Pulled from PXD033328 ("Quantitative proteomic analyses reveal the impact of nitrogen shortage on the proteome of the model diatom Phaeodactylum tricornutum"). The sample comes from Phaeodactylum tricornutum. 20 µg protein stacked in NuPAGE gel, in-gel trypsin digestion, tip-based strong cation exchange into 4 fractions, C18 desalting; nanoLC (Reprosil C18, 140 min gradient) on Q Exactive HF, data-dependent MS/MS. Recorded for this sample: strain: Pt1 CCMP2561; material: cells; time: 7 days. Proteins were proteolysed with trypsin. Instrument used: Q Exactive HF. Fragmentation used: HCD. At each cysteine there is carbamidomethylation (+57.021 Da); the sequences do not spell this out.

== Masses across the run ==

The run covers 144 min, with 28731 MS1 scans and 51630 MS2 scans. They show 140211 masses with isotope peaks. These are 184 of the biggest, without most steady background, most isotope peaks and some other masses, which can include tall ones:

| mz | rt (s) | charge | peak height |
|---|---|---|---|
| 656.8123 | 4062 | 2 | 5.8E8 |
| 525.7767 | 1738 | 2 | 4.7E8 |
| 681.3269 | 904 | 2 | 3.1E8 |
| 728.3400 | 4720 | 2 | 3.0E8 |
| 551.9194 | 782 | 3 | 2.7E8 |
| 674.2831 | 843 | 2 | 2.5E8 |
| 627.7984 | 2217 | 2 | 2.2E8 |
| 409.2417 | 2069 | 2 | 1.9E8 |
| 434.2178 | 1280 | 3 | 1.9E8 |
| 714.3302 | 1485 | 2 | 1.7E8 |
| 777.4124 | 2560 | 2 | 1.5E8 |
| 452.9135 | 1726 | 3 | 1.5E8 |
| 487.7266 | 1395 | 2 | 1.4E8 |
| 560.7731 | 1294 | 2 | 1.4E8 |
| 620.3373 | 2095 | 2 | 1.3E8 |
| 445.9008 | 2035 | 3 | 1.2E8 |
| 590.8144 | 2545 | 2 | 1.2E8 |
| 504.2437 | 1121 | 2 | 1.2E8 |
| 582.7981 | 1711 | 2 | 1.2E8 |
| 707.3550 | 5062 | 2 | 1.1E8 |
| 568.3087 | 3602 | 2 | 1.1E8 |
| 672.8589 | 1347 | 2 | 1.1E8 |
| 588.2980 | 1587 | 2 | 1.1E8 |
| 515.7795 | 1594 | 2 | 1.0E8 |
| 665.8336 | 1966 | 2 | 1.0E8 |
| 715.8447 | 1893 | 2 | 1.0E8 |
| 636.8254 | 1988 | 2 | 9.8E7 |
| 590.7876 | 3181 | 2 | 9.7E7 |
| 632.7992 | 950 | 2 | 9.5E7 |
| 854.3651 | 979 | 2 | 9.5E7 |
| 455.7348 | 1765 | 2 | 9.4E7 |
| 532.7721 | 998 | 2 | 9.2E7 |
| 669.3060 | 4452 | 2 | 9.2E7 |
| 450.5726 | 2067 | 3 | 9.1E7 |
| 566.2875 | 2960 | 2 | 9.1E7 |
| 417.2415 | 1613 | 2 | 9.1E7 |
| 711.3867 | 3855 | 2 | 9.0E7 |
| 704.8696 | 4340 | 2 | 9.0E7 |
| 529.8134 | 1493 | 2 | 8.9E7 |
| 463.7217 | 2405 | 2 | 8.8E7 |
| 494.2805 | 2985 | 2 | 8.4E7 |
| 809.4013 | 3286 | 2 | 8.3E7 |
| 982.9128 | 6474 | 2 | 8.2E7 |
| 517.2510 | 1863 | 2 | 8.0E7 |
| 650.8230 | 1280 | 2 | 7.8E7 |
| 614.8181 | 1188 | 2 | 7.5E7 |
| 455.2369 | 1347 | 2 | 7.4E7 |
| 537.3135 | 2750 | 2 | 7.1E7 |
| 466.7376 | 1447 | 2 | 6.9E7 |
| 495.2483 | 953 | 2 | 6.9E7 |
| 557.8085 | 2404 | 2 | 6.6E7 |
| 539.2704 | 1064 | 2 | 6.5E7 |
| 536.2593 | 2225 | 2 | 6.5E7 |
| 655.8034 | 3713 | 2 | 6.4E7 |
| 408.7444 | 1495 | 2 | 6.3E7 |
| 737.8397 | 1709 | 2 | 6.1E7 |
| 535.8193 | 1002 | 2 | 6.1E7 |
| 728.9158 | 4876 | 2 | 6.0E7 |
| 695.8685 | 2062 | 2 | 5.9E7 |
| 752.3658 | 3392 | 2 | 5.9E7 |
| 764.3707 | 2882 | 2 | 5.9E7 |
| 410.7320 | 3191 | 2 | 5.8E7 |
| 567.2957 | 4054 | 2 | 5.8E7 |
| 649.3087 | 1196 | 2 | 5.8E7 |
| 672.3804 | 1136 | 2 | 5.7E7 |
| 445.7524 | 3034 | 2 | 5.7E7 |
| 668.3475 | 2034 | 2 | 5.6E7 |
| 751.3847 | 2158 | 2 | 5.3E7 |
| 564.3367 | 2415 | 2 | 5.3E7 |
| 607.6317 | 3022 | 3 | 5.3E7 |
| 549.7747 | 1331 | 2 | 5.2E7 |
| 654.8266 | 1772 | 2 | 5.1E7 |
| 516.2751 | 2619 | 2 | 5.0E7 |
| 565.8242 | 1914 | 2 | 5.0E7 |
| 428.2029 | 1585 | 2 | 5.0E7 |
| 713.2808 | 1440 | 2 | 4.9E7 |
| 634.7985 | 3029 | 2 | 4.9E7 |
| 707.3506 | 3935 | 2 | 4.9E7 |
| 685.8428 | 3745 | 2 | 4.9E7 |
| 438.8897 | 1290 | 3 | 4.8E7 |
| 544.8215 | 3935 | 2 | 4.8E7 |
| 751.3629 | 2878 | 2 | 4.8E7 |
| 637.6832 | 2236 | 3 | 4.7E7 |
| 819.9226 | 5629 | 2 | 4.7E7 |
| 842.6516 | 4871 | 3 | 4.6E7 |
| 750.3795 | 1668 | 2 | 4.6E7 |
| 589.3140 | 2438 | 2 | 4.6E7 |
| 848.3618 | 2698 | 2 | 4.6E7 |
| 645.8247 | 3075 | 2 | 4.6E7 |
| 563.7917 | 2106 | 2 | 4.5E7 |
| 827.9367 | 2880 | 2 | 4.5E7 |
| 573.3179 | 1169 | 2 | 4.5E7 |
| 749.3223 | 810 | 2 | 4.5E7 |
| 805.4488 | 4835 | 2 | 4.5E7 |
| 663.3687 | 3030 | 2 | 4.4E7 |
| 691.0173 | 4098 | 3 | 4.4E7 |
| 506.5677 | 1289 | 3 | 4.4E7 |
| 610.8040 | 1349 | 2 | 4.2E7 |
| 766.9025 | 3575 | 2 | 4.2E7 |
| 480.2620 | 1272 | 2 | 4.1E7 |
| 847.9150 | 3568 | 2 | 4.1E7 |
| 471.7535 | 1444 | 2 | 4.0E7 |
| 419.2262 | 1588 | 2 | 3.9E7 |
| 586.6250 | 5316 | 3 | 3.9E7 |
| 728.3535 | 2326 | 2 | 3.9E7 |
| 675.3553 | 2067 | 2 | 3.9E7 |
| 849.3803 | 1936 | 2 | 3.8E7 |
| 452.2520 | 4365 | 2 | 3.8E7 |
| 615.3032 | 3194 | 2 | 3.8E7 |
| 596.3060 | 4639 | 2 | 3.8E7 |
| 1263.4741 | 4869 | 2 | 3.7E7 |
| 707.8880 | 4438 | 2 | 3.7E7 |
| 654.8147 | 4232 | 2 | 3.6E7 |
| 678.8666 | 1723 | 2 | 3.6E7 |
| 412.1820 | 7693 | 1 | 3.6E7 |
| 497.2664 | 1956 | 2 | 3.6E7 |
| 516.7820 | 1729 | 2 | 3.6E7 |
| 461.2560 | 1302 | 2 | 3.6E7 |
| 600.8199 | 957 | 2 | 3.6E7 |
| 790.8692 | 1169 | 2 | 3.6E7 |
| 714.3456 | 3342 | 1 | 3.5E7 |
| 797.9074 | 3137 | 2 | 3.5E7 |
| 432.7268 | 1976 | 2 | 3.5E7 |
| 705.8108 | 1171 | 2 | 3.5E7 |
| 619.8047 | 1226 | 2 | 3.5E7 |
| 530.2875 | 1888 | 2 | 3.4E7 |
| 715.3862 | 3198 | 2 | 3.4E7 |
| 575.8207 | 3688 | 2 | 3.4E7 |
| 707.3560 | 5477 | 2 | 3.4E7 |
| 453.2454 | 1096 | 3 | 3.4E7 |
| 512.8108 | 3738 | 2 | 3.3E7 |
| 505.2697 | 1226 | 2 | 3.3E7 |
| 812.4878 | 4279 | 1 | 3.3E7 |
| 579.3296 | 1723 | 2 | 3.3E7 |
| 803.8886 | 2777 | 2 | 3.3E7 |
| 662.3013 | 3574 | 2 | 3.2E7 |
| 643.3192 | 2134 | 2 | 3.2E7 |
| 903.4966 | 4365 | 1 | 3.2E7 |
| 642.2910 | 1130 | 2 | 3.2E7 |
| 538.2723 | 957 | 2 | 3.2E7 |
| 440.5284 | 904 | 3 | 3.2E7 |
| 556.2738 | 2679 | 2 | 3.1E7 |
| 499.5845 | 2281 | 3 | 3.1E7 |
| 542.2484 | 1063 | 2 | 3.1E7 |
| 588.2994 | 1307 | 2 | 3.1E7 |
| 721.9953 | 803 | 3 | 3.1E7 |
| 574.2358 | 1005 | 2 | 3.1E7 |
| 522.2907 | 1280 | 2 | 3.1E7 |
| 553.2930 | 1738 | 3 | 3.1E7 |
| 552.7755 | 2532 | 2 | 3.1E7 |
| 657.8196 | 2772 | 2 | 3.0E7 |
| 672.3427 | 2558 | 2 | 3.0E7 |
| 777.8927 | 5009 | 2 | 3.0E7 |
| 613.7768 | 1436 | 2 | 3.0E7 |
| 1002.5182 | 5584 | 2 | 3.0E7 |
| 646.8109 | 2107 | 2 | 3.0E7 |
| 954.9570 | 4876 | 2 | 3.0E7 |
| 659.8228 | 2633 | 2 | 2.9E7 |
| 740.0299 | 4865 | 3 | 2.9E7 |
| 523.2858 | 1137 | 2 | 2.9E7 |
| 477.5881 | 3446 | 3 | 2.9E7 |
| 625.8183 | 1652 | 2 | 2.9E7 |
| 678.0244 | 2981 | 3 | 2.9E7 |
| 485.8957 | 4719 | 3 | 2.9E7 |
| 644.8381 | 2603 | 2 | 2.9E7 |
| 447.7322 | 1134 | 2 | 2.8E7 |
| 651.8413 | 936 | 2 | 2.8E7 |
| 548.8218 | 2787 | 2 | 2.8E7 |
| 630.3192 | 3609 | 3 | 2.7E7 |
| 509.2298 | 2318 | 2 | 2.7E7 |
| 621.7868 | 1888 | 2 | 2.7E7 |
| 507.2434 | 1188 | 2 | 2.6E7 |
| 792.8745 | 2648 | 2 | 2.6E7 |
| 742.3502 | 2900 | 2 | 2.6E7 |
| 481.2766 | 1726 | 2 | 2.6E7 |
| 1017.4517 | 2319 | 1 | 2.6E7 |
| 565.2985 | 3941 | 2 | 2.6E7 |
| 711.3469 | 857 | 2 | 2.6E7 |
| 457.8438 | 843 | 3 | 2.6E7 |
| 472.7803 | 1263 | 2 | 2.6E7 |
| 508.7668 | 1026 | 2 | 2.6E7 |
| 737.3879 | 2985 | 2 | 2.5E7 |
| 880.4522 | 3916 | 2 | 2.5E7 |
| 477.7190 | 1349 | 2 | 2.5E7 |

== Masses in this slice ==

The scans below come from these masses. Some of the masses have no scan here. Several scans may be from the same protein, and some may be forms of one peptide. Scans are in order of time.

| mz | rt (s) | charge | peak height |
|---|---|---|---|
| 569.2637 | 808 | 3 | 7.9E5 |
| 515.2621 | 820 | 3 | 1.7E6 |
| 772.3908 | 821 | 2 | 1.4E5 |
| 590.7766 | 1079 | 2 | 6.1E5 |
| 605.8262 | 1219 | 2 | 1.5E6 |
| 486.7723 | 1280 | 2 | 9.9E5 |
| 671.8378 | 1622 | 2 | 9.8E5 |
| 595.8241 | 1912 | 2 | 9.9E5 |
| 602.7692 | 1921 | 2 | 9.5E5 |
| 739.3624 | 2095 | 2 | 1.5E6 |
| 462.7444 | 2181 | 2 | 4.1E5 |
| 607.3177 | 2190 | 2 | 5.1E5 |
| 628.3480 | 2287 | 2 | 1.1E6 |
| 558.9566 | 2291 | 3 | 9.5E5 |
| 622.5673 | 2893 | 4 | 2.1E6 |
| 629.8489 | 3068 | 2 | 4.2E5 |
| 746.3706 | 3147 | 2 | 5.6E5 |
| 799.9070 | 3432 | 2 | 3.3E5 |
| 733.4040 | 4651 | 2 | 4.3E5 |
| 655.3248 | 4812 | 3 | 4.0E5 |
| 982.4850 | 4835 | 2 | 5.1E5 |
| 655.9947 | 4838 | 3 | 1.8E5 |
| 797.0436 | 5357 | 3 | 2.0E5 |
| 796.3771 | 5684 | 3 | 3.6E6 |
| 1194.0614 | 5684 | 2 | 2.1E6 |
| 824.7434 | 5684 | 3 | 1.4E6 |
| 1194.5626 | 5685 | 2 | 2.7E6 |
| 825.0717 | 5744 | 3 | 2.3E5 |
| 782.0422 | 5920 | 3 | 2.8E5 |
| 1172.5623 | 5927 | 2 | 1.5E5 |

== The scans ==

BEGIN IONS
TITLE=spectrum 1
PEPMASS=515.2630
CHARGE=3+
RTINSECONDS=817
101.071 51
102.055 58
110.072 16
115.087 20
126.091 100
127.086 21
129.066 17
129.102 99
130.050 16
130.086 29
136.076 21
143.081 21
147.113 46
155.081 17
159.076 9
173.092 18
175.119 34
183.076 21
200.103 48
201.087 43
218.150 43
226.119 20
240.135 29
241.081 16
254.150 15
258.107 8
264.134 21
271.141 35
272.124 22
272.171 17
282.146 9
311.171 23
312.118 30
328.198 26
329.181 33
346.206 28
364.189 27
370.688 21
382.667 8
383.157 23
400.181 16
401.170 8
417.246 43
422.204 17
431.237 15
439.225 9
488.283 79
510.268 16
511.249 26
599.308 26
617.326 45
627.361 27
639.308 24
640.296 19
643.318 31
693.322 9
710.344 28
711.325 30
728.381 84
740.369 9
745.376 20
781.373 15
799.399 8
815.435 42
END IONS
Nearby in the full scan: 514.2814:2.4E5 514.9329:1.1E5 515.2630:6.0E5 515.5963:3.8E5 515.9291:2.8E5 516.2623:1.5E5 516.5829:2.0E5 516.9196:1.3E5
Marked peaks: 147.113 -> y1, 218.150 -> y2, 346.206 -> y3, 417.246 -> y4, 488.283 -> y5, 617.326 -> y6, 328.198 -> b3, 799.399 -> b8, 129.102 -> y1-H2O, 130.086 -> y1-NH3, 329.181 -> y3-NH3, 364.189 -> y7-H2O(2+), 240.135 -> b2-NH3, 311.171 -> b3-NH3, 510.268 -> b5-H2O, 511.249 -> b5-NH3, 639.308 -> b6-H2O, 640.296 -> b6-NH3, 710.344 -> b7-H2O, 711.325 -> b7-NH3, 101.071 -> a1, 115.087 -> int AA-CO, 143.081 -> int AA, 173.092 -> int AE-CO, 183.076 -> int AE-H2O, 200.103 -> int AQ, 201.087 -> int AE, 258.107 -> int QE, 271.141 -> int AAQ, 272.124 -> int AEA, 400.181 -> int EAAQ, 401.170 -> int AEAE, 102.055 -> imm E
Best candidate: QKAEAEAAQEAAQAK (99%)
Protein: Uncharacterized protein (PHATRDRAFT_43609, B7FSU7)

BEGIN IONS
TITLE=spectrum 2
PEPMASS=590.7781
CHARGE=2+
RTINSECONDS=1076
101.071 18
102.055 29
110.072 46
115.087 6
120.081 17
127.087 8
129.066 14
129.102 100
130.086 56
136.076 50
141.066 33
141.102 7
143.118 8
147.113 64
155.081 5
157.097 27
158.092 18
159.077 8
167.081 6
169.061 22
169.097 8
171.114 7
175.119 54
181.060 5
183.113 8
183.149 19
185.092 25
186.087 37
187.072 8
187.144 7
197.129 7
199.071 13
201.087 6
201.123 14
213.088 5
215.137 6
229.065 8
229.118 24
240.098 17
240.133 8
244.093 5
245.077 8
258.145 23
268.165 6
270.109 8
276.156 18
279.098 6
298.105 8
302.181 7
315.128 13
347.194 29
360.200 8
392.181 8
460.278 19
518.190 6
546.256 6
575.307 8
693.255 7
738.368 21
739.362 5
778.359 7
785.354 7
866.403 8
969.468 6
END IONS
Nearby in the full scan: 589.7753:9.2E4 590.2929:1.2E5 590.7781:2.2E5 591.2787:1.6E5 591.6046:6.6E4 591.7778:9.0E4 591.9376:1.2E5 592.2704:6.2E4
Marked peaks: 147.113 -> y1, 276.156 -> y2, 347.194 -> y3, 460.278 -> y4, 575.307 -> y5, 738.368 -> y6, 186.087 -> b2, 315.128 -> b3, 129.102 -> y1-H2O, 130.086 -> y1-NH3, 258.145 -> y2-H2O, 546.256 -> y9-H2O(2+), 169.061 -> b2-NH3, 298.105 -> b3-NH3, 158.092 -> a2, 392.181 -> int YDI, 101.071 -> imm Q, 102.055 -> imm E, 136.076 -> imm Y
Best candidate: ANEQYDIAEK (99%)
Protein: Uncharacterized protein (PHATRDRAFT_43609, B7FSU7)

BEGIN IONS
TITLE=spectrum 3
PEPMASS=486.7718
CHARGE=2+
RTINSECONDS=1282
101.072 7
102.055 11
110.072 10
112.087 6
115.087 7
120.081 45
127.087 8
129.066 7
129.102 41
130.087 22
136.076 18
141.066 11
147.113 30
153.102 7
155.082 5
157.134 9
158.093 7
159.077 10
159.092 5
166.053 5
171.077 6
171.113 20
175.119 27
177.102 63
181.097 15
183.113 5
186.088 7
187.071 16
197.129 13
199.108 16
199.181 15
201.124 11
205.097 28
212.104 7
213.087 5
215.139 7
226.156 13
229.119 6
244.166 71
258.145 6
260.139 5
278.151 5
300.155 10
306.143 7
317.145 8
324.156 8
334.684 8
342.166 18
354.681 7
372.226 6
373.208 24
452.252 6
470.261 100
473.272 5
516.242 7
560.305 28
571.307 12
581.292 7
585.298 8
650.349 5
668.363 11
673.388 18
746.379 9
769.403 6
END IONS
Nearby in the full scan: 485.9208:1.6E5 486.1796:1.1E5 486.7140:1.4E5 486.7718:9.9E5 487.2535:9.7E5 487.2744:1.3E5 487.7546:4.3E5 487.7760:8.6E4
Marked peaks: 147.113 -> y1, 244.166 -> y2, 372.226 -> y4, 473.272 -> y5, 560.305 -> y6, 673.388 -> y7, 187.071 -> b2, 300.155 -> b3, 129.102 -> y1-H2O, 130.087 -> y1-NH3, 226.156 -> y2-H2O, 159.077 -> a2, 317.145 -> int STGA
Best candidate: ADIISTGAPK (99%)
Protein: Uncharacterized protein (PHATRDRAFT_31367, B7GEN5)
Likely interfering peptide: GFTPTPPEK [z=2] - 205.097 -> b2, 306.143 -> b3, 373.208 -> y3, 470.261 -> y4, 571.307 -> y5, 668.363 -> y6

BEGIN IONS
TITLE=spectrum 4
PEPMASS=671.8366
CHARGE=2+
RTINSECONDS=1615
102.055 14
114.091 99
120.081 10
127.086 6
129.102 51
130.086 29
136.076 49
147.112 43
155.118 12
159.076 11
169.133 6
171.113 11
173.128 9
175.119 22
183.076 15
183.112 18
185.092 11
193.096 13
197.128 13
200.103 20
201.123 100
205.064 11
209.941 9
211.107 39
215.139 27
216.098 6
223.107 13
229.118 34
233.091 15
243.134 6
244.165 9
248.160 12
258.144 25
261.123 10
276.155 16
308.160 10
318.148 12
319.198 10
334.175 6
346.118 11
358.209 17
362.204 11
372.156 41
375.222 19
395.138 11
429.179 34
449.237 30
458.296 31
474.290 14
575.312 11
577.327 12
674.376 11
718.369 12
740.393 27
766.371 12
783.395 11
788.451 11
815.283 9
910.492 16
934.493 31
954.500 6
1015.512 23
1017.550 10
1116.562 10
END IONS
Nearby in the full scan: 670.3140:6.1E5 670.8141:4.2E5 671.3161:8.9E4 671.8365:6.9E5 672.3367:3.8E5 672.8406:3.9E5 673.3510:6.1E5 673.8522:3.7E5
Marked peaks: 175.119 -> y1, 575.312 -> y5, 674.376 -> y6, 934.493 -> y8, 233.091 -> b2-H2O, 223.107 -> a2, 136.076 -> imm Y
Best candidate: YSASPYVTTTPR (90%)
Protein: a variant or close relative of Peptidase S59 domain-containing protein (PTTT1_LOCUS11406, A0A8J9T8E7)

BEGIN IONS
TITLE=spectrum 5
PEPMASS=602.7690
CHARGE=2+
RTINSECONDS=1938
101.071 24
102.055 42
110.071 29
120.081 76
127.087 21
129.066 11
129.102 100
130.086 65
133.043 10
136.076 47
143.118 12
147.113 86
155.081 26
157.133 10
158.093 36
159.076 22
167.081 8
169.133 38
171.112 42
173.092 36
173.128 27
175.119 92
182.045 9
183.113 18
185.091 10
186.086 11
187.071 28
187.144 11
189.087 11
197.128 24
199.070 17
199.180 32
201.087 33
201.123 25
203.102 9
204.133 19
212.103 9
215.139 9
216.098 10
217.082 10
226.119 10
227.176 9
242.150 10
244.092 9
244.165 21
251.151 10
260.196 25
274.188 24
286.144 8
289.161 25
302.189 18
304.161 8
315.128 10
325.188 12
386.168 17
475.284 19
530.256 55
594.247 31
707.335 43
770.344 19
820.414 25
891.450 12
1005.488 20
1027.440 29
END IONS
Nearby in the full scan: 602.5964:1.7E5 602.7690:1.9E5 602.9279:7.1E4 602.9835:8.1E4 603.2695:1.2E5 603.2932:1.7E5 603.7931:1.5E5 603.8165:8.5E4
Marked peaks: 175.119 -> y1, 171.112 -> b2, 242.150 -> b3, 158.093 -> y1-NH3, 770.344 -> y6-CH4SO, 143.118 -> a2, 594.247 -> p-NH3(2+), 102.055 -> imm E, 120.081 -> imm F, 136.076 -> imm Y
Best candidate: IGAEFM(ox)SYDR (90%)
Protein: Peptidase S59 domain-containing protein (PTTT1_LOCUS11406, A0A8J9T8E7)
Likely interfering peptide: AENALLMCQR [z=2] - 201.087 -> b2, 315.128 -> b3, 386.168 -> b4, 707.335 -> y5, 820.414 -> y6, 891.450 -> y7

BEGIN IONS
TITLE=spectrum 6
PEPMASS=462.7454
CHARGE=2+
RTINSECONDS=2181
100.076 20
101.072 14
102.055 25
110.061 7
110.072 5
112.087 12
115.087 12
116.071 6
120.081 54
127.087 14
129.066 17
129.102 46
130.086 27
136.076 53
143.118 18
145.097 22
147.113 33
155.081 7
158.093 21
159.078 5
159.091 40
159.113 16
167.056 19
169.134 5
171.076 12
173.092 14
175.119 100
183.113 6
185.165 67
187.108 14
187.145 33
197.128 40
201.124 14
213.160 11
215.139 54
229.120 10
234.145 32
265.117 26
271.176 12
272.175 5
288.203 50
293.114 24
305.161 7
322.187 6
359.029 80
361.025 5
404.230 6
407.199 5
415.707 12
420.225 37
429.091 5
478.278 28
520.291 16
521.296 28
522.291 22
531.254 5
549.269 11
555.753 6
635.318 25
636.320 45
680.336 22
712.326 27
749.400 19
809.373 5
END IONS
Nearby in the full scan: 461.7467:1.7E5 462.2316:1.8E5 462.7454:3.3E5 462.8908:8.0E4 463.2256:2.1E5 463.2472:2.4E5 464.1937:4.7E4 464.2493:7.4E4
Marked peaks: 147.113 -> y1, 234.145 -> y2, 420.225 -> y3, 549.269 -> y4, 712.326 -> y5, 213.160 -> b2, 129.102 -> y1-H2O, 130.086 -> y1-NH3, 531.254 -> y4-H2O, 185.165 -> a2, 102.055 -> imm E, 136.076 -> imm Y, 159.091 -> imm W
Best candidate: VIYEWSK (99%)
Protein: CMP/dCMP-type deaminase domain-containing protein (PHATRDRAFT_49782, B7GBV8)

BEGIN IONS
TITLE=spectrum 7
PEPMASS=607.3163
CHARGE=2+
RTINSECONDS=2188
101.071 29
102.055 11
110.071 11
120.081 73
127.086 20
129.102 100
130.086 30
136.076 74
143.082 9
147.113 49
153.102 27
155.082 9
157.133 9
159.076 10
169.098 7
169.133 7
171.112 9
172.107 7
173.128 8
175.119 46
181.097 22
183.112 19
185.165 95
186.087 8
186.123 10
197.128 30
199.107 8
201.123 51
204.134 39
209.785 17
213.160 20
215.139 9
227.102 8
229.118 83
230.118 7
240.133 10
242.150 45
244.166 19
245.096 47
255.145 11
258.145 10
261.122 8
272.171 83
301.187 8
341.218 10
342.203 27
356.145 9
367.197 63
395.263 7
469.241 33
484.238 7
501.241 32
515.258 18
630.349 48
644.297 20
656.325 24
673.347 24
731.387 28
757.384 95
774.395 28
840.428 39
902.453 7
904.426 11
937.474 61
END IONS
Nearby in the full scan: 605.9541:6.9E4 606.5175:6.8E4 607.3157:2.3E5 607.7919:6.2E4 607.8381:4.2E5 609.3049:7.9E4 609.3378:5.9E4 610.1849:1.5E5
Marked peaks: 175.119 -> y1, 272.171 -> y2, 515.258 -> y4, 644.297 -> y5, 757.384 -> y6, 904.426 -> y7, 501.241 -> y8(2+), 213.160 -> b2, 255.145 -> y2-NH3, 937.474 -> y8-CH4SO, 469.241 -> y8-CH4SO(2+), 185.165 -> a2, 102.055 -> imm E
Best candidate: VLPM(ox)LENEPR (99%)
Protein: Uncharacterized protein (PHATRDRAFT_43609, B7FSU7)

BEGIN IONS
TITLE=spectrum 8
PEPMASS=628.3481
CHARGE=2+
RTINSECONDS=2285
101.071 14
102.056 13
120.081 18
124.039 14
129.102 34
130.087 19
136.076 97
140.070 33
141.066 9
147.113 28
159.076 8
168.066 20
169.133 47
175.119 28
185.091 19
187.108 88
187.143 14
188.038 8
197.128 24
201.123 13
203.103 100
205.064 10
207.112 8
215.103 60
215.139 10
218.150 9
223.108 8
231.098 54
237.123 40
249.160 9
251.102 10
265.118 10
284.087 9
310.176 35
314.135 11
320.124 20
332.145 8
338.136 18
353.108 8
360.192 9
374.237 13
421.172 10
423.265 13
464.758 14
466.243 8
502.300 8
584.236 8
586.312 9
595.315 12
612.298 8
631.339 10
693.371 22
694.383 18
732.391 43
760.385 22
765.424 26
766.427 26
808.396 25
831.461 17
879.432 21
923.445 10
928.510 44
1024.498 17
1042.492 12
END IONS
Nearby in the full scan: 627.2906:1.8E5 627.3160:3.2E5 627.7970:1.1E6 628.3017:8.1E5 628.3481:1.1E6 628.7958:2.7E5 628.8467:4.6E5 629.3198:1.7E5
Marked peaks: 147.113 -> y1, 218.150 -> y2, 374.237 -> y4, 502.300 -> y5, 631.339 -> y6, 732.391 -> y7, 831.461 -> y8, 928.510 -> y9, 464.758 -> y9(2+), 215.103 -> b2, 129.102 -> y1-H2O, 130.087 -> y1-NH3, 201.123 -> y2-NH3, 310.176 -> b3-H2O, 187.108 -> a2, 612.298 -> int PVTEQG, 101.071 -> imm Q, 102.056 -> imm E
Best candidate: DVLPVTEQGVAK (99%)
Protein: CMP/dCMP-type deaminase domain-containing protein (PHATRDRAFT_49782, B7GBV8)
Likely interfering peptide: TETYSSYIYK [z=2] - 231.098 -> b2, 332.145 -> b3, 760.385 -> y6, 923.445 -> y7, 1024.498 -> y8

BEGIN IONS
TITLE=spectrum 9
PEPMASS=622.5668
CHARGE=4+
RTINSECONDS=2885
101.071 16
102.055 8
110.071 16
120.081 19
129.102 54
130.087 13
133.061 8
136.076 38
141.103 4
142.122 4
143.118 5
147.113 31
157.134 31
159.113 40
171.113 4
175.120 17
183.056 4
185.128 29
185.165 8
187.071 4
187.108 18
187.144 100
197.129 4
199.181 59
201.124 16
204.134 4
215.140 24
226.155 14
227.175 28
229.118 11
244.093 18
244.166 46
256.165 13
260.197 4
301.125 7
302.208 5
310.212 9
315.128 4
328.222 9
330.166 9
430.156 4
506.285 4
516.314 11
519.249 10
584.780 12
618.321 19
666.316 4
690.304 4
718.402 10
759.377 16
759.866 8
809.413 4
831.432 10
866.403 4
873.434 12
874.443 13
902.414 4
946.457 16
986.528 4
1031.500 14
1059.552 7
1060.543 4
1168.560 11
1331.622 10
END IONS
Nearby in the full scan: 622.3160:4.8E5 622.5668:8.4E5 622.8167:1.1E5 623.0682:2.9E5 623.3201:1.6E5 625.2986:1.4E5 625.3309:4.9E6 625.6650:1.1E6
Marked peaks: 147.113 -> y1, 244.166 -> y2, 516.314 -> y5, 1031.500 -> y10, 1168.560 -> y11, 584.780 -> y11(2+), 1331.622 -> y12, 666.316 -> y12(2+), 227.175 -> b2, 328.222 -> b3, 129.102 -> y1-H2O, 130.087 -> y1-NH3, 226.155 -> y2-H2O, 310.212 -> b3-H2O, 199.181 -> a2, 315.128 -> int DQA, 330.166 -> int TID, 430.156 -> int DQAD, 101.071 -> imm Q, 102.055 -> imm E, 110.071 -> imm H, 136.076 -> imm Y
Best candidate: IITIDQADVSVYHADEAEGSKPK at M+1 (90%)
Protein: Peptidase S59 domain-containing protein (PTTT1_LOCUS11406, A0A8J9T8E7)

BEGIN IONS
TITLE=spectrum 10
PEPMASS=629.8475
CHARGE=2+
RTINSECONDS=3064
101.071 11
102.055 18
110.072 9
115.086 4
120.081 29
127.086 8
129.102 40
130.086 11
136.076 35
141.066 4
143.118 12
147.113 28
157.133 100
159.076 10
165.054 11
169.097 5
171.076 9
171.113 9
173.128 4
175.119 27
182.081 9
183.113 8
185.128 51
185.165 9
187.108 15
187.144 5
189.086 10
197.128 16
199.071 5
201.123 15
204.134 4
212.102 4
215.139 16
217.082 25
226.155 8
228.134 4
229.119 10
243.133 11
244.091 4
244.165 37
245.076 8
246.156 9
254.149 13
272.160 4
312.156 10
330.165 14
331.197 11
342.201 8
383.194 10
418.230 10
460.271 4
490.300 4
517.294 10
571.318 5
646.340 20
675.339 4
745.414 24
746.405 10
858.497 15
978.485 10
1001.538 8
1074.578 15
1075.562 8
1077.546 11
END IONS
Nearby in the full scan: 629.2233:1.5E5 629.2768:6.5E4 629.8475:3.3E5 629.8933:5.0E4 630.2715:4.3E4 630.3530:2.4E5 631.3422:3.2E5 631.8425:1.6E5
Marked peaks: 147.113 -> y1, 244.165 -> y2, 331.197 -> y3, 418.230 -> y4, 517.294 -> y5, 646.340 -> y6, 745.414 -> y7, 858.497 -> y8, 1074.578 -> y10, 185.128 -> b2, 272.160 -> b3, 129.102 -> y1-H2O, 130.086 -> y1-NH3, 226.155 -> y2-H2O, 254.149 -> b3-H2O, 383.194 -> b4-H2O, 157.133 -> a2, 169.097 -> int VS-H2O, 173.128 -> int LS-CO, 183.113 -> int LS-H2O, 187.108 -> int VS, 189.086 -> int SE-CO, 199.071 -> int SE-H2O, 201.123 -> int LS, 215.139 -> int EL-CO, 217.082 -> int SE, 229.119 -> int VE, 243.133 -> int EL, 312.156 -> int LSE-H2O, 330.165 -> int LSE, 342.201 -> int ELV, 102.055 -> imm E
Best candidate: ALSELVEVSSPK (99%)
Protein: Photosystem I reaction center subunit IV (psaE, A0T0F3)

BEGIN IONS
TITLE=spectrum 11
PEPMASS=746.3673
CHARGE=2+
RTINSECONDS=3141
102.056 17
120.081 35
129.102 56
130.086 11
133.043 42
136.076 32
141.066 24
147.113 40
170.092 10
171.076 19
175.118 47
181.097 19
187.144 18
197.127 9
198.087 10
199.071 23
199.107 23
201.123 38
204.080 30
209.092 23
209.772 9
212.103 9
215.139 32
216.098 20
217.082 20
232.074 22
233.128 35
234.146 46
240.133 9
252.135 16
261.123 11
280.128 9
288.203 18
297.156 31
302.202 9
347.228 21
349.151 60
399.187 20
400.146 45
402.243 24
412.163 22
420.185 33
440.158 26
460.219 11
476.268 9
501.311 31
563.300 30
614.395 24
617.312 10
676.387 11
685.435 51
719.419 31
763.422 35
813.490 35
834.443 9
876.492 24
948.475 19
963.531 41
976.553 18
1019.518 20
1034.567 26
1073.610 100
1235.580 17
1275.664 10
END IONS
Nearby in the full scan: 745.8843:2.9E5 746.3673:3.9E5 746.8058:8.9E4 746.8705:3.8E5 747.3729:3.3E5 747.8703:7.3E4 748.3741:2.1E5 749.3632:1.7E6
Marked peaks: 147.113 -> y1, 234.146 -> y2, 347.228 -> y3, 476.268 -> y4, 563.300 -> y5, 676.387 -> y6, 763.422 -> y7, 876.492 -> y8, 963.531 -> y9, 1034.567 -> y10, 129.102 -> y1-H2O, 130.086 -> y1-NH3, 209.092 -> b2-H2O, 280.128 -> b3-H2O, 440.158 -> b4-H2O, 102.056 -> a1, 199.107 -> a2, 133.043 -> imm C(cam)
Best candidate: EPACASLSLSEISK (90%)
Protein: Uncharacterized protein (PHATRDRAFT_43609, B7FSU7)
Likely interfering peptide: QSSDPYQAIVLNR [z=2] - 175.118 -> y1, 216.098 -> b2, 402.243 -> y3, 501.311 -> y4, 614.395 -> y5, 685.435 -> y6, 813.490 -> y7, 976.553 -> y8, 1073.610 -> y9, 1275.664 -> y11

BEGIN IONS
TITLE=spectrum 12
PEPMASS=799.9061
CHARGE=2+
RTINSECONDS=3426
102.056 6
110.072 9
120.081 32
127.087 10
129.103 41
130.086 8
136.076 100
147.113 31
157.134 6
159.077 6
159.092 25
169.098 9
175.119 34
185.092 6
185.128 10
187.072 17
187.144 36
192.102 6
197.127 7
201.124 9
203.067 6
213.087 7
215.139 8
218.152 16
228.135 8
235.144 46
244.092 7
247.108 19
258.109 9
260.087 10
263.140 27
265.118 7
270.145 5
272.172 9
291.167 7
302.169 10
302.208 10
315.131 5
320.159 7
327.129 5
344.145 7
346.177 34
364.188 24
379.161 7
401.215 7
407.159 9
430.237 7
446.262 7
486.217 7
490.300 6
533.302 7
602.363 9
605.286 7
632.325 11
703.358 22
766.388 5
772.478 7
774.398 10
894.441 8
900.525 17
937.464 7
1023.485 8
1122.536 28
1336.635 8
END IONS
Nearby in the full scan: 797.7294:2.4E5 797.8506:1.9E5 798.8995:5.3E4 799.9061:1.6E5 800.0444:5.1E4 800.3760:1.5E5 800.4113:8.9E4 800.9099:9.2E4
Marked peaks: 147.113 -> y1, 218.152 -> y2, 446.262 -> y4, 632.325 -> y6, 703.358 -> y7, 774.398 -> y8, 937.464 -> y9, 1122.536 -> y12, 263.140 -> b2, 364.188 -> b3, 129.103 -> y1-H2O, 130.086 -> y1-NH3, 201.124 -> y2-NH3, 346.177 -> b3-H2O, 235.144 -> a2, 159.077 -> int GE-CO, 187.072 -> int GE, 187.144 -> int TI-CO, 197.127 -> int TI-H2O, 215.139 -> int TI, 228.135 -> int IGG, 247.108 -> int YT-H2O, 258.109 -> int AGE, 265.118 -> int YT, 102.056 -> imm E, 136.076 -> imm Y
Best candidate: VYTIGGAYAAGELDAK (99%)
Protein: Uncharacterized protein (PHATRDRAFT_31367, B7GEN5)

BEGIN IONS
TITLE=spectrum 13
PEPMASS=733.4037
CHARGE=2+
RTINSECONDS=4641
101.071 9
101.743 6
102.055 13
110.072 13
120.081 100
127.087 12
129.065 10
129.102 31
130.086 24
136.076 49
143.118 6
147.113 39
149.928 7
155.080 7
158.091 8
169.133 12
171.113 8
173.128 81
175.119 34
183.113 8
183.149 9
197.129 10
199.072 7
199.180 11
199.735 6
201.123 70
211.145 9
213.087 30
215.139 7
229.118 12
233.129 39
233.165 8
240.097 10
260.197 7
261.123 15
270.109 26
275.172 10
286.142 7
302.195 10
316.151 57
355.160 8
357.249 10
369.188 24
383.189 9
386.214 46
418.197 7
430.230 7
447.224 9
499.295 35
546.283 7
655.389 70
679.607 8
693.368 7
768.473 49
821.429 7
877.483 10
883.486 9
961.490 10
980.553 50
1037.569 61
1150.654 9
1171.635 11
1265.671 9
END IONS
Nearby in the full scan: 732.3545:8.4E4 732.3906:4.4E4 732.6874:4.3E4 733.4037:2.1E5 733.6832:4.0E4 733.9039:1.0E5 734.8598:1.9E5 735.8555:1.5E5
Marked peaks: 175.119 -> y1, 386.214 -> y3, 499.295 -> y4, 655.389 -> y6, 768.473 -> y7, 883.486 -> y8, 980.553 -> y9, 1037.569 -> y10, 1150.654 -> y11, 1265.671 -> y12, 201.123 -> b2, 316.151 -> b3, 158.091 -> y1-NH3, 369.188 -> y3-NH3, 183.113 -> b2-H2O, 173.128 -> a2, 127.087 -> int GP-CO, 143.118 -> int LG-CO, 155.080 -> int GP, 171.113 -> int LG, 183.149 -> int LP-CO, 211.145 -> int LP, 213.087 -> int PD, 229.118 -> int LD, 270.109 -> int GPD, 383.189 -> int DLGP
Best candidate: SLDLGPDIGVLPNR (99%)
Protein: Uncharacterized protein (PHATRDRAFT_31367, B7GEN5)

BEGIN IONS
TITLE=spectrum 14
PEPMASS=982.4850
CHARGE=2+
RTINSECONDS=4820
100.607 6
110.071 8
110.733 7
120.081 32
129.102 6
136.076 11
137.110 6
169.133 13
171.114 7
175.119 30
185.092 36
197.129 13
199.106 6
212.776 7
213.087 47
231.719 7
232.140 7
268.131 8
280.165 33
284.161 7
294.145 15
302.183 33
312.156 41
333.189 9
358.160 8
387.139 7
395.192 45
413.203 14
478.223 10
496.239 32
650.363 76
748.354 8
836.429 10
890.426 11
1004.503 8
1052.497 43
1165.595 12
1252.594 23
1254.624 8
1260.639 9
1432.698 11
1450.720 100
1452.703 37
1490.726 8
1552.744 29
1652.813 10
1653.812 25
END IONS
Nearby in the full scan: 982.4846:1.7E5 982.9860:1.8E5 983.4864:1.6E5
Marked peaks: 175.119 -> y1, 333.189 -> y3, 650.363 -> y6, 836.429 -> y8, 1052.497 -> y10, 1165.595 -> y11, 1450.720 -> y14, 1652.813 -> y16, 213.087 -> b2, 312.156 -> b3, 413.203 -> b4, 1432.698 -> y14-H2O, 294.145 -> b3-H2O, 395.192 -> b4-H2O, 496.239 -> b5-H2O, 185.092 -> a2, 284.161 -> a3, 169.133 -> int PV-CO, 171.114 -> int GL, 197.129 -> int PV, 199.106 -> int TP, 120.081 -> imm F
Best candidate: DPVTTPTSLSEADGLFASR (99%)
Protein: Peptidase S59 domain-containing protein (PTTT1_LOCUS11406, A0A8J9T8E7)

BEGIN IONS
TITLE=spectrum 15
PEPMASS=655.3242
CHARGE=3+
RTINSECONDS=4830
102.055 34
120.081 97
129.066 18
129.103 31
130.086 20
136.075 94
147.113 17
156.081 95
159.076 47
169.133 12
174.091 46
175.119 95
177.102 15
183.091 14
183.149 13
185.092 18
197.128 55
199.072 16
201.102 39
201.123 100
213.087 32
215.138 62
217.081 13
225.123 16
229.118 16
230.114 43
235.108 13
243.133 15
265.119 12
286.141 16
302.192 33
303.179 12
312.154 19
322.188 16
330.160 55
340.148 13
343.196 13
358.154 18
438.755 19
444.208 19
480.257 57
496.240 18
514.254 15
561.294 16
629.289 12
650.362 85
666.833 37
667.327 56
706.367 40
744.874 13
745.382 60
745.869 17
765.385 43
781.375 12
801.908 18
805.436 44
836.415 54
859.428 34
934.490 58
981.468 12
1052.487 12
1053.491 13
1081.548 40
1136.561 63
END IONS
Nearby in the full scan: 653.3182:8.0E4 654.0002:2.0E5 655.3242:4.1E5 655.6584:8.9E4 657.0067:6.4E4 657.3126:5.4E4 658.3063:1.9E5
Same neutral mass as scan 14, in a different charge state and at about the same time. The peaks in common include scan 14's b2, b3, y1, y6, y8 and y10.
Marked peaks: 175.119 -> y1, 480.257 -> y4, 650.362 -> y6, 765.385 -> y7, 836.415 -> y8, 1052.487 -> y10, 213.087 -> b2, 312.154 -> b3, 514.254 -> b5, 496.240 -> b5-H2O, 781.375 -> b8-H2O, 185.092 -> a2, 286.141 -> int PTS, 102.055 -> imm E, 120.081 -> imm F, 1053.491 -> y10 isotope
Best candidate: DPVTTPTSLSEADGLFASR (99%)
Protein: Peptidase S59 domain-containing protein (PTTT1_LOCUS11406, A0A8J9T8E7)

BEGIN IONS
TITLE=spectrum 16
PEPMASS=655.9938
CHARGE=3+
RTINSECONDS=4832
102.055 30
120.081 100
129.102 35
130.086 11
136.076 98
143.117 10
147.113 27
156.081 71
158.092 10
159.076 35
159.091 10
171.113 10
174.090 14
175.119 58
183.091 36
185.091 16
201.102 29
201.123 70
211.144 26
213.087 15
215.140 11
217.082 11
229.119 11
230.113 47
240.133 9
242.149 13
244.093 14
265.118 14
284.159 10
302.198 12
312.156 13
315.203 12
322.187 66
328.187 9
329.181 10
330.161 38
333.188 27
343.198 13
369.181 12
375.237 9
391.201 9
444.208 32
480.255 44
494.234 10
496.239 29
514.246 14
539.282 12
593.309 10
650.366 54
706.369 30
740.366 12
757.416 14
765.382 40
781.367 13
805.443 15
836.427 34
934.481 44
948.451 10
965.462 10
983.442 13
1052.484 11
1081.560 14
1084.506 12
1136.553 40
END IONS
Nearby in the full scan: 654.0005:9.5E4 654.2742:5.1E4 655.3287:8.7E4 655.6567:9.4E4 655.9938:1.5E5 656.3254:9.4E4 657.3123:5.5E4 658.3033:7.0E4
Marked peaks: 175.119 -> y1, 333.188 -> y3, 480.255 -> y4, 650.366 -> y6, 765.382 -> y7, 836.427 -> y8, 965.462 -> y9, 1052.484 -> y10, 213.087 -> b2, 312.156 -> b3, 514.246 -> b5, 158.092 -> y1-NH3, 948.451 -> y9-NH3, 496.239 -> b5-H2O, 781.367 -> b8-H2O, 185.091 -> a2, 284.159 -> a3, 244.093 -> int ADG, 102.055 -> imm E, 120.081 -> imm F
Best candidate: DPVTTPTSLSEADGLFASR at M+2 (99%)
Protein: Peptidase S59 domain-containing protein (PTTT1_LOCUS11406, A0A8J9T8E7)

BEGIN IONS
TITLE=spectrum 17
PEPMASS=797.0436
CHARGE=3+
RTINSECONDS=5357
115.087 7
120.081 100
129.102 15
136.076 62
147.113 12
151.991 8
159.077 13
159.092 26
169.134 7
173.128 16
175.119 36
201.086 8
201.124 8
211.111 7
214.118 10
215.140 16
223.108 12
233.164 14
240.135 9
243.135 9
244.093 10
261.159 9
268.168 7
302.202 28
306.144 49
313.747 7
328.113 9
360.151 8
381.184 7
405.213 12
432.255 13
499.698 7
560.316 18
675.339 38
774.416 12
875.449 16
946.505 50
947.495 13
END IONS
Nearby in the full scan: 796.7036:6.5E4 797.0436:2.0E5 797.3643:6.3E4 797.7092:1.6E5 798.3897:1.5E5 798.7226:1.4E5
Marked peaks: 175.119 -> y1, 432.255 -> y4, 560.316 -> y5, 675.339 -> y6, 774.416 -> y7, 875.449 -> y8, 946.505 -> y9, 328.113 -> b3-H2O, 159.077 -> int GT, 173.128 -> int TV-CO, 201.124 -> int TV, 244.093 -> int NE, 120.081 -> imm F, 136.076 -> imm Y, 159.092 -> imm W
Best candidate: EESYWFNEVGTVATVDQSGIR at M+2 (85%)
Protein: Photosystem I reaction center subunit IV (psaE, A0T0F3)

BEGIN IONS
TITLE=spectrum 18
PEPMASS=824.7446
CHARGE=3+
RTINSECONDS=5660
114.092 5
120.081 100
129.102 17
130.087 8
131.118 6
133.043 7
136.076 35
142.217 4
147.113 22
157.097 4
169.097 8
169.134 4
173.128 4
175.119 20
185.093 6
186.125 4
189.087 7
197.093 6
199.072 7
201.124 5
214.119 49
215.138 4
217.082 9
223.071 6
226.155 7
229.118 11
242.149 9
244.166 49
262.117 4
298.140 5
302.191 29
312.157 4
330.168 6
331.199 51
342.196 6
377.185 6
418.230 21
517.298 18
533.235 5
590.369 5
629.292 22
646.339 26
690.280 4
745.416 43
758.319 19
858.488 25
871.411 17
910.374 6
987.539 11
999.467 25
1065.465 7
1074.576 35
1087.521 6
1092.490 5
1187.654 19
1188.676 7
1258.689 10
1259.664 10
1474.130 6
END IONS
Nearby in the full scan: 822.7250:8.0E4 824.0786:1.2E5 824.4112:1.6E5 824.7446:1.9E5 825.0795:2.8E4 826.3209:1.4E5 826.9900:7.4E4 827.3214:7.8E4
Marked peaks: 147.113 -> y1, 244.166 -> y2, 331.199 -> y3, 418.230 -> y4, 517.298 -> y5, 646.339 -> y6, 745.416 -> y7, 858.488 -> y8, 987.539 -> y9, 1074.576 -> y10, 1187.654 -> y11, 1258.689 -> y12, 214.119 -> b2, 377.185 -> b3, 1065.465 -> b10, 129.102 -> y1-H2O, 130.087 -> y1-NH3, 226.155 -> y2-H2O, 157.097 -> y3-H2O(2+), 197.093 -> b2-NH3, 186.125 -> a2, 173.128 -> int LS-CO, 185.093 -> int SP, 189.087 -> int SE-CO, 199.072 -> int SE-H2O, 201.124 -> int LS, 217.082 -> int SE, 229.118 -> int VE, 262.117 -> int NF, 312.157 -> int LSE-H2O, 330.168 -> int LSE, 120.081 -> imm F, 136.076 -> imm Y
Best candidate: VNYSGTNTNNFALSELVEVSSPK at M+2 (99%)
Protein: Photosystem I reaction center subunit IV (psaE, A0T0F3)

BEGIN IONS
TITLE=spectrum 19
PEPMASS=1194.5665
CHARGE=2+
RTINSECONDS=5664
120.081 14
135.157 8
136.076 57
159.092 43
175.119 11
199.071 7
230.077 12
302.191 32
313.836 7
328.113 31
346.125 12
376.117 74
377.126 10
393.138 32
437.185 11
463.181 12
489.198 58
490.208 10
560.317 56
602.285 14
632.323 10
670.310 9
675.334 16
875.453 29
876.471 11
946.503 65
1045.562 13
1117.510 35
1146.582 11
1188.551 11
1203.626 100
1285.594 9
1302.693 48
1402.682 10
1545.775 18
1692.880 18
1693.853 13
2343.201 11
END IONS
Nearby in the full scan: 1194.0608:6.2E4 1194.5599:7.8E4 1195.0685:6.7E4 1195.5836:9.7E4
Marked peaks: 175.119 -> y1, 560.317 -> y5, 675.334 -> y6, 875.453 -> y8, 946.503 -> y9, 1045.562 -> y10, 1203.626 -> y12, 1302.693 -> y13, 1545.775 -> y15, 1692.880 -> y16, 346.125 -> b3, 328.113 -> b3-H2O, 120.081 -> imm F, 136.076 -> imm Y, 159.092 -> imm W
Best candidate: EESYWFNEVGTVATVDQSGIR at M+1 (99%)
Protein: Photosystem I reaction center subunit IV (psaE, A0T0F3)

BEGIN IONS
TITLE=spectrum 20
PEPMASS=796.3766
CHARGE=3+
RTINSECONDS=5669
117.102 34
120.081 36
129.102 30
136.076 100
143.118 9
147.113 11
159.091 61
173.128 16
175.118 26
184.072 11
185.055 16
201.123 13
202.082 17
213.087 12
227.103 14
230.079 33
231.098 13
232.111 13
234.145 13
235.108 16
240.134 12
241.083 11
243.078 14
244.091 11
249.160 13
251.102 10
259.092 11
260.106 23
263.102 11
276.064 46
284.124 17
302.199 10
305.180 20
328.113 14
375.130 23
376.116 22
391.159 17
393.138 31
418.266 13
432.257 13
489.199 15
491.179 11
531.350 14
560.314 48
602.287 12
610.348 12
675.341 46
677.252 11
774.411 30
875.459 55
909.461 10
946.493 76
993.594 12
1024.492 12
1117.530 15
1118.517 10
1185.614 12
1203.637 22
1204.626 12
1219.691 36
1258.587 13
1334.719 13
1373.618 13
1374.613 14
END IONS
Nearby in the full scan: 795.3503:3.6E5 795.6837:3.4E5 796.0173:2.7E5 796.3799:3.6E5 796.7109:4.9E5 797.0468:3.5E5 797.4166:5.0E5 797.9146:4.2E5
Marked peaks: 175.118 -> y1, 432.257 -> y4, 560.314 -> y5, 675.341 -> y6, 774.411 -> y7, 875.459 -> y8, 946.493 -> y9, 1203.637 -> y12, 259.092 -> b2, 1185.614 -> y12-H2O, 241.083 -> b2-H2O, 328.113 -> b3-H2O, 491.179 -> b4-H2O, 677.252 -> b5-H2O, 231.098 -> a2, 173.128 -> int TV-CO, 201.123 -> int TV, 244.091 -> int NE, 251.102 -> int SY, 391.159 -> int FNE, 120.081 -> imm F, 136.076 -> imm Y, 159.091 -> imm W
Best candidate: EESYWFNEVGTVATVDQSGIR (90%)
Protein: Photosystem I reaction center subunit IV (psaE, A0T0F3)

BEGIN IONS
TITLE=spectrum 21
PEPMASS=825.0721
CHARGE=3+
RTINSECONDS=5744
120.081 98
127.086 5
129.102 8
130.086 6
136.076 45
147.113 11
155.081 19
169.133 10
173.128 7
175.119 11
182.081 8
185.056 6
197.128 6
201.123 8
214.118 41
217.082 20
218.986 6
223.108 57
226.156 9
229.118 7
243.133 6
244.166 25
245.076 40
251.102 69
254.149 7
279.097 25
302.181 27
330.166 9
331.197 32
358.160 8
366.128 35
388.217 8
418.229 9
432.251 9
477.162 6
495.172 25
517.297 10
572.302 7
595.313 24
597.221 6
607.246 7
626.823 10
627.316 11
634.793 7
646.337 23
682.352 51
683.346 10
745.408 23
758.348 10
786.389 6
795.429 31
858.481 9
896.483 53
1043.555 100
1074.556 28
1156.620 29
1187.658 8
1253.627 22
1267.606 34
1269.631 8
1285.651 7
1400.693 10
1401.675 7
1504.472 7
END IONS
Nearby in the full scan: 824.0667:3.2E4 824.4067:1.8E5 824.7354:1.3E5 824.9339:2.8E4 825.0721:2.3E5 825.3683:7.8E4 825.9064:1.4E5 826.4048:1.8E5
Marked peaks: 147.113 -> y1, 244.166 -> y2, 331.197 -> y3, 418.229 -> y4, 517.297 -> y5, 646.337 -> y6, 745.408 -> y7, 858.481 -> y8, 1074.556 -> y10, 1187.658 -> y11, 214.118 -> b2, 129.102 -> y1-H2O, 130.086 -> y1-NH3, 226.156 -> y2-H2O, 330.166 -> int LSE, 120.081 -> imm F, 136.076 -> imm Y
Best candidate: VNYSGTNTNN(deam)FALSELVEVSSPK at M+2 (30%); else VNYSGTNTN(deam)NFALSELVEVSSPK at M+2 (30%); else VNYSGTN(deam)TNNFALSELVEVSSPK at M+2 (25%)
Protein: Photosystem I reaction center subunit IV (psaE, A0T0F3)

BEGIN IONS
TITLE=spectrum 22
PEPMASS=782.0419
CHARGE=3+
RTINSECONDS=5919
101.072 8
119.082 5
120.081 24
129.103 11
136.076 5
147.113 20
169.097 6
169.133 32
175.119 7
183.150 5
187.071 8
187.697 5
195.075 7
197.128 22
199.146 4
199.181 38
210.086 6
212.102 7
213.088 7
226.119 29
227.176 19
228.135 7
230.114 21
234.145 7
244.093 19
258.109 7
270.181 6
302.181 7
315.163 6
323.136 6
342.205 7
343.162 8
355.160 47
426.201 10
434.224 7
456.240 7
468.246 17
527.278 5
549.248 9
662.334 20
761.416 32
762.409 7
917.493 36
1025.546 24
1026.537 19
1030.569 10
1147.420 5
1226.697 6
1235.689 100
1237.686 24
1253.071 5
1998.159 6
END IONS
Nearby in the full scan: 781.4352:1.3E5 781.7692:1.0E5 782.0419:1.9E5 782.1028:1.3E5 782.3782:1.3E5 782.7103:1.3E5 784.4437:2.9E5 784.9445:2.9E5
Marked peaks: 147.113 -> y1, 234.145 -> y2, 434.224 -> y4, 549.248 -> y5, 662.334 -> y6, 761.416 -> y7, 917.493 -> y9, 1030.569 -> y10, 1226.697 -> y12, 129.103 -> y1-H2O, 213.088 -> b2-H2O, 101.072 -> imm Q
Best candidate: (ac)-STQNDQGEESPVLGVVLDEASK (90%)
Protein: CMP/dCMP-type deaminase domain-containing protein (PHATRDRAFT_49782, B7GBV8)

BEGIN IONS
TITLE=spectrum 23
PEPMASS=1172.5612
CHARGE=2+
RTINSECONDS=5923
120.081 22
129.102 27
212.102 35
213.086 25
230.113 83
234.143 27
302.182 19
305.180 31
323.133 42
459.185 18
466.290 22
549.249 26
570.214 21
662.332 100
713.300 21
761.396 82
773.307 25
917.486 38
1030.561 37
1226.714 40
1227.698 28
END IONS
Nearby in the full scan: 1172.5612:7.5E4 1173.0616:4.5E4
Same neutral mass as scan 22, at another charge and at about the same time. The peaks in common include scan 22's y2, y5, y6, y9, y10 and y12.
Marked peaks: 234.143 -> y2, 305.180 -> y3, 549.249 -> y5, 662.332 -> y6, 761.396 -> y7, 917.486 -> y9, 1030.561 -> y10, 1226.714 -> y12, 773.307 -> b7, 129.102 -> y1-H2O, 213.086 -> b2-H2O, 570.214 -> b5-H2O, 212.102 -> int TQ-H2O, 230.113 -> int TQ
Best candidate: (ac)-STQNDQGEESPVLGVVLDEASK (90%)
Protein: CMP/dCMP-type deaminase domain-containing protein (PHATRDRAFT_49782, B7GBV8)

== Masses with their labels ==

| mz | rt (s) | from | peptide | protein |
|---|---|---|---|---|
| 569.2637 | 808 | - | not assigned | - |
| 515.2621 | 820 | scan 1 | QKAEAEAAQEAAQAK | Uncharacterized protein (B7FSU7) |
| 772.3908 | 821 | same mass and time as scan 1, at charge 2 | QKAEAEAAQEAAQAK | Uncharacterized protein (B7FSU7) |
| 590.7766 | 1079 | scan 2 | ANEQYDIAEK | Uncharacterized protein (B7FSU7) |
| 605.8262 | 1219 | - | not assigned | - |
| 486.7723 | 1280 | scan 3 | ADIISTGAPK | Uncharacterized protein (B7GEN5) |
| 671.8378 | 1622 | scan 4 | YSASPYVTTTPR | a variant or close relative of Peptidase S59 domain-containing protein (A0A8J9T8E7) |
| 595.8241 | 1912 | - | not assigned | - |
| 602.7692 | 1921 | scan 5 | IGAEFM(ox)SYDR | Peptidase S59 domain-containing protein (A0A8J9T8E7) |
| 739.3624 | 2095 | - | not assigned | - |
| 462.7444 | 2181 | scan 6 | VIYEWSK | CMP/dCMP-type deaminase domain-containing protein (B7GBV8) |
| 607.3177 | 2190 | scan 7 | VLPM(ox)LENEPR | Uncharacterized protein (B7FSU7) |
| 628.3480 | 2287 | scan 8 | DVLPVTEQGVAK | CMP/dCMP-type deaminase domain-containing protein (B7GBV8) |
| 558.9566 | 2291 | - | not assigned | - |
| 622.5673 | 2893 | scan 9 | IITIDQADVSVYHADEAEGSKPK at M+1 | Peptidase S59 domain-containing protein (A0A8J9T8E7) |
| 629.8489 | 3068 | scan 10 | ALSELVEVSSPK | psaE |
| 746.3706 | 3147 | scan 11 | EPACASLSLSEISK | Uncharacterized protein (B7FSU7) |
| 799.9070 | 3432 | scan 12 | VYTIGGAYAAGELDAK | Uncharacterized protein (B7GEN5) |
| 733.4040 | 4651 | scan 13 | SLDLGPDIGVLPNR | Uncharacterized protein (B7GEN5) |
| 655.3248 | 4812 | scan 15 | DPVTTPTSLSEADGLFASR | Peptidase S59 domain-containing protein (A0A8J9T8E7) |
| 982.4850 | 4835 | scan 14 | DPVTTPTSLSEADGLFASR | Peptidase S59 domain-containing protein (A0A8J9T8E7) |
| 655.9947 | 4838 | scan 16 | DPVTTPTSLSEADGLFASR at M+2 | Peptidase S59 domain-containing protein (A0A8J9T8E7) |
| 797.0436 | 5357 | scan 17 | EESYWFNEVGTVATVDQSGIR at M+2 | psaE |
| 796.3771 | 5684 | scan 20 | EESYWFNEVGTVATVDQSGIR | psaE |
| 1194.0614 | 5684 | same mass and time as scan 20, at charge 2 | EESYWFNEVGTVATVDQSGIR | psaE |
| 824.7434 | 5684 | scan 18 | VNYSGTNTNNFALSELVEVSSPK at M+2 | psaE |
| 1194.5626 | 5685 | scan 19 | EESYWFNEVGTVATVDQSGIR at M+1 | psaE |
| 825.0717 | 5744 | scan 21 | VNYSGTNTNN(deam)FALSELVEVSSPK at M+2 (uncertain) | psaE |
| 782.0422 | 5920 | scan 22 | (ac)-STQNDQGEESPVLGVVLDEASK | CMP/dCMP-type deaminase domain-containing protein (B7GBV8) |
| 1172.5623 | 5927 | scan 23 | (ac)-STQNDQGEESPVLGVVLDEASK | CMP/dCMP-type deaminase domain-containing protein (B7GBV8) |

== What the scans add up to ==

- Scans 1, 2, 7 and 11: 4 peptides of Uncharacterized protein (PHATRDRAFT_43609, B7FSU7). These scans cover residues 172-185, 288-297, 325-334 and 399-413 of its 419 residues.
- Scans 3, 12 and 13: 3 peptides of Uncharacterized protein (PHATRDRAFT_31367, B7GEN5). These scans cover residues 62-75, 650-659 and 761-776 of its 819 residues.
- Scans 4, 5, 9, 14, 15 and 16: 4 peptides of Peptidase S59 domain-containing protein (PTTT1_LOCUS11406, A0A8J9T8E7) or of its close relatives.
- Scans 6, 8, 22 and 23: 3 peptides of CMP/dCMP-type deaminase domain-containing protein (PHATRDRAFT_49782, B7GBV8). These scans cover residues 2-23, 44-55 and 91-97 of its 227 residues.
- Scans 10, 17, 18, 19, 20 and 21: 3 peptides of Photosystem I reaction center subunit IV (psaE, A0T0F3). These scans cover residues 13-33 and 43-65 of its 69 residues.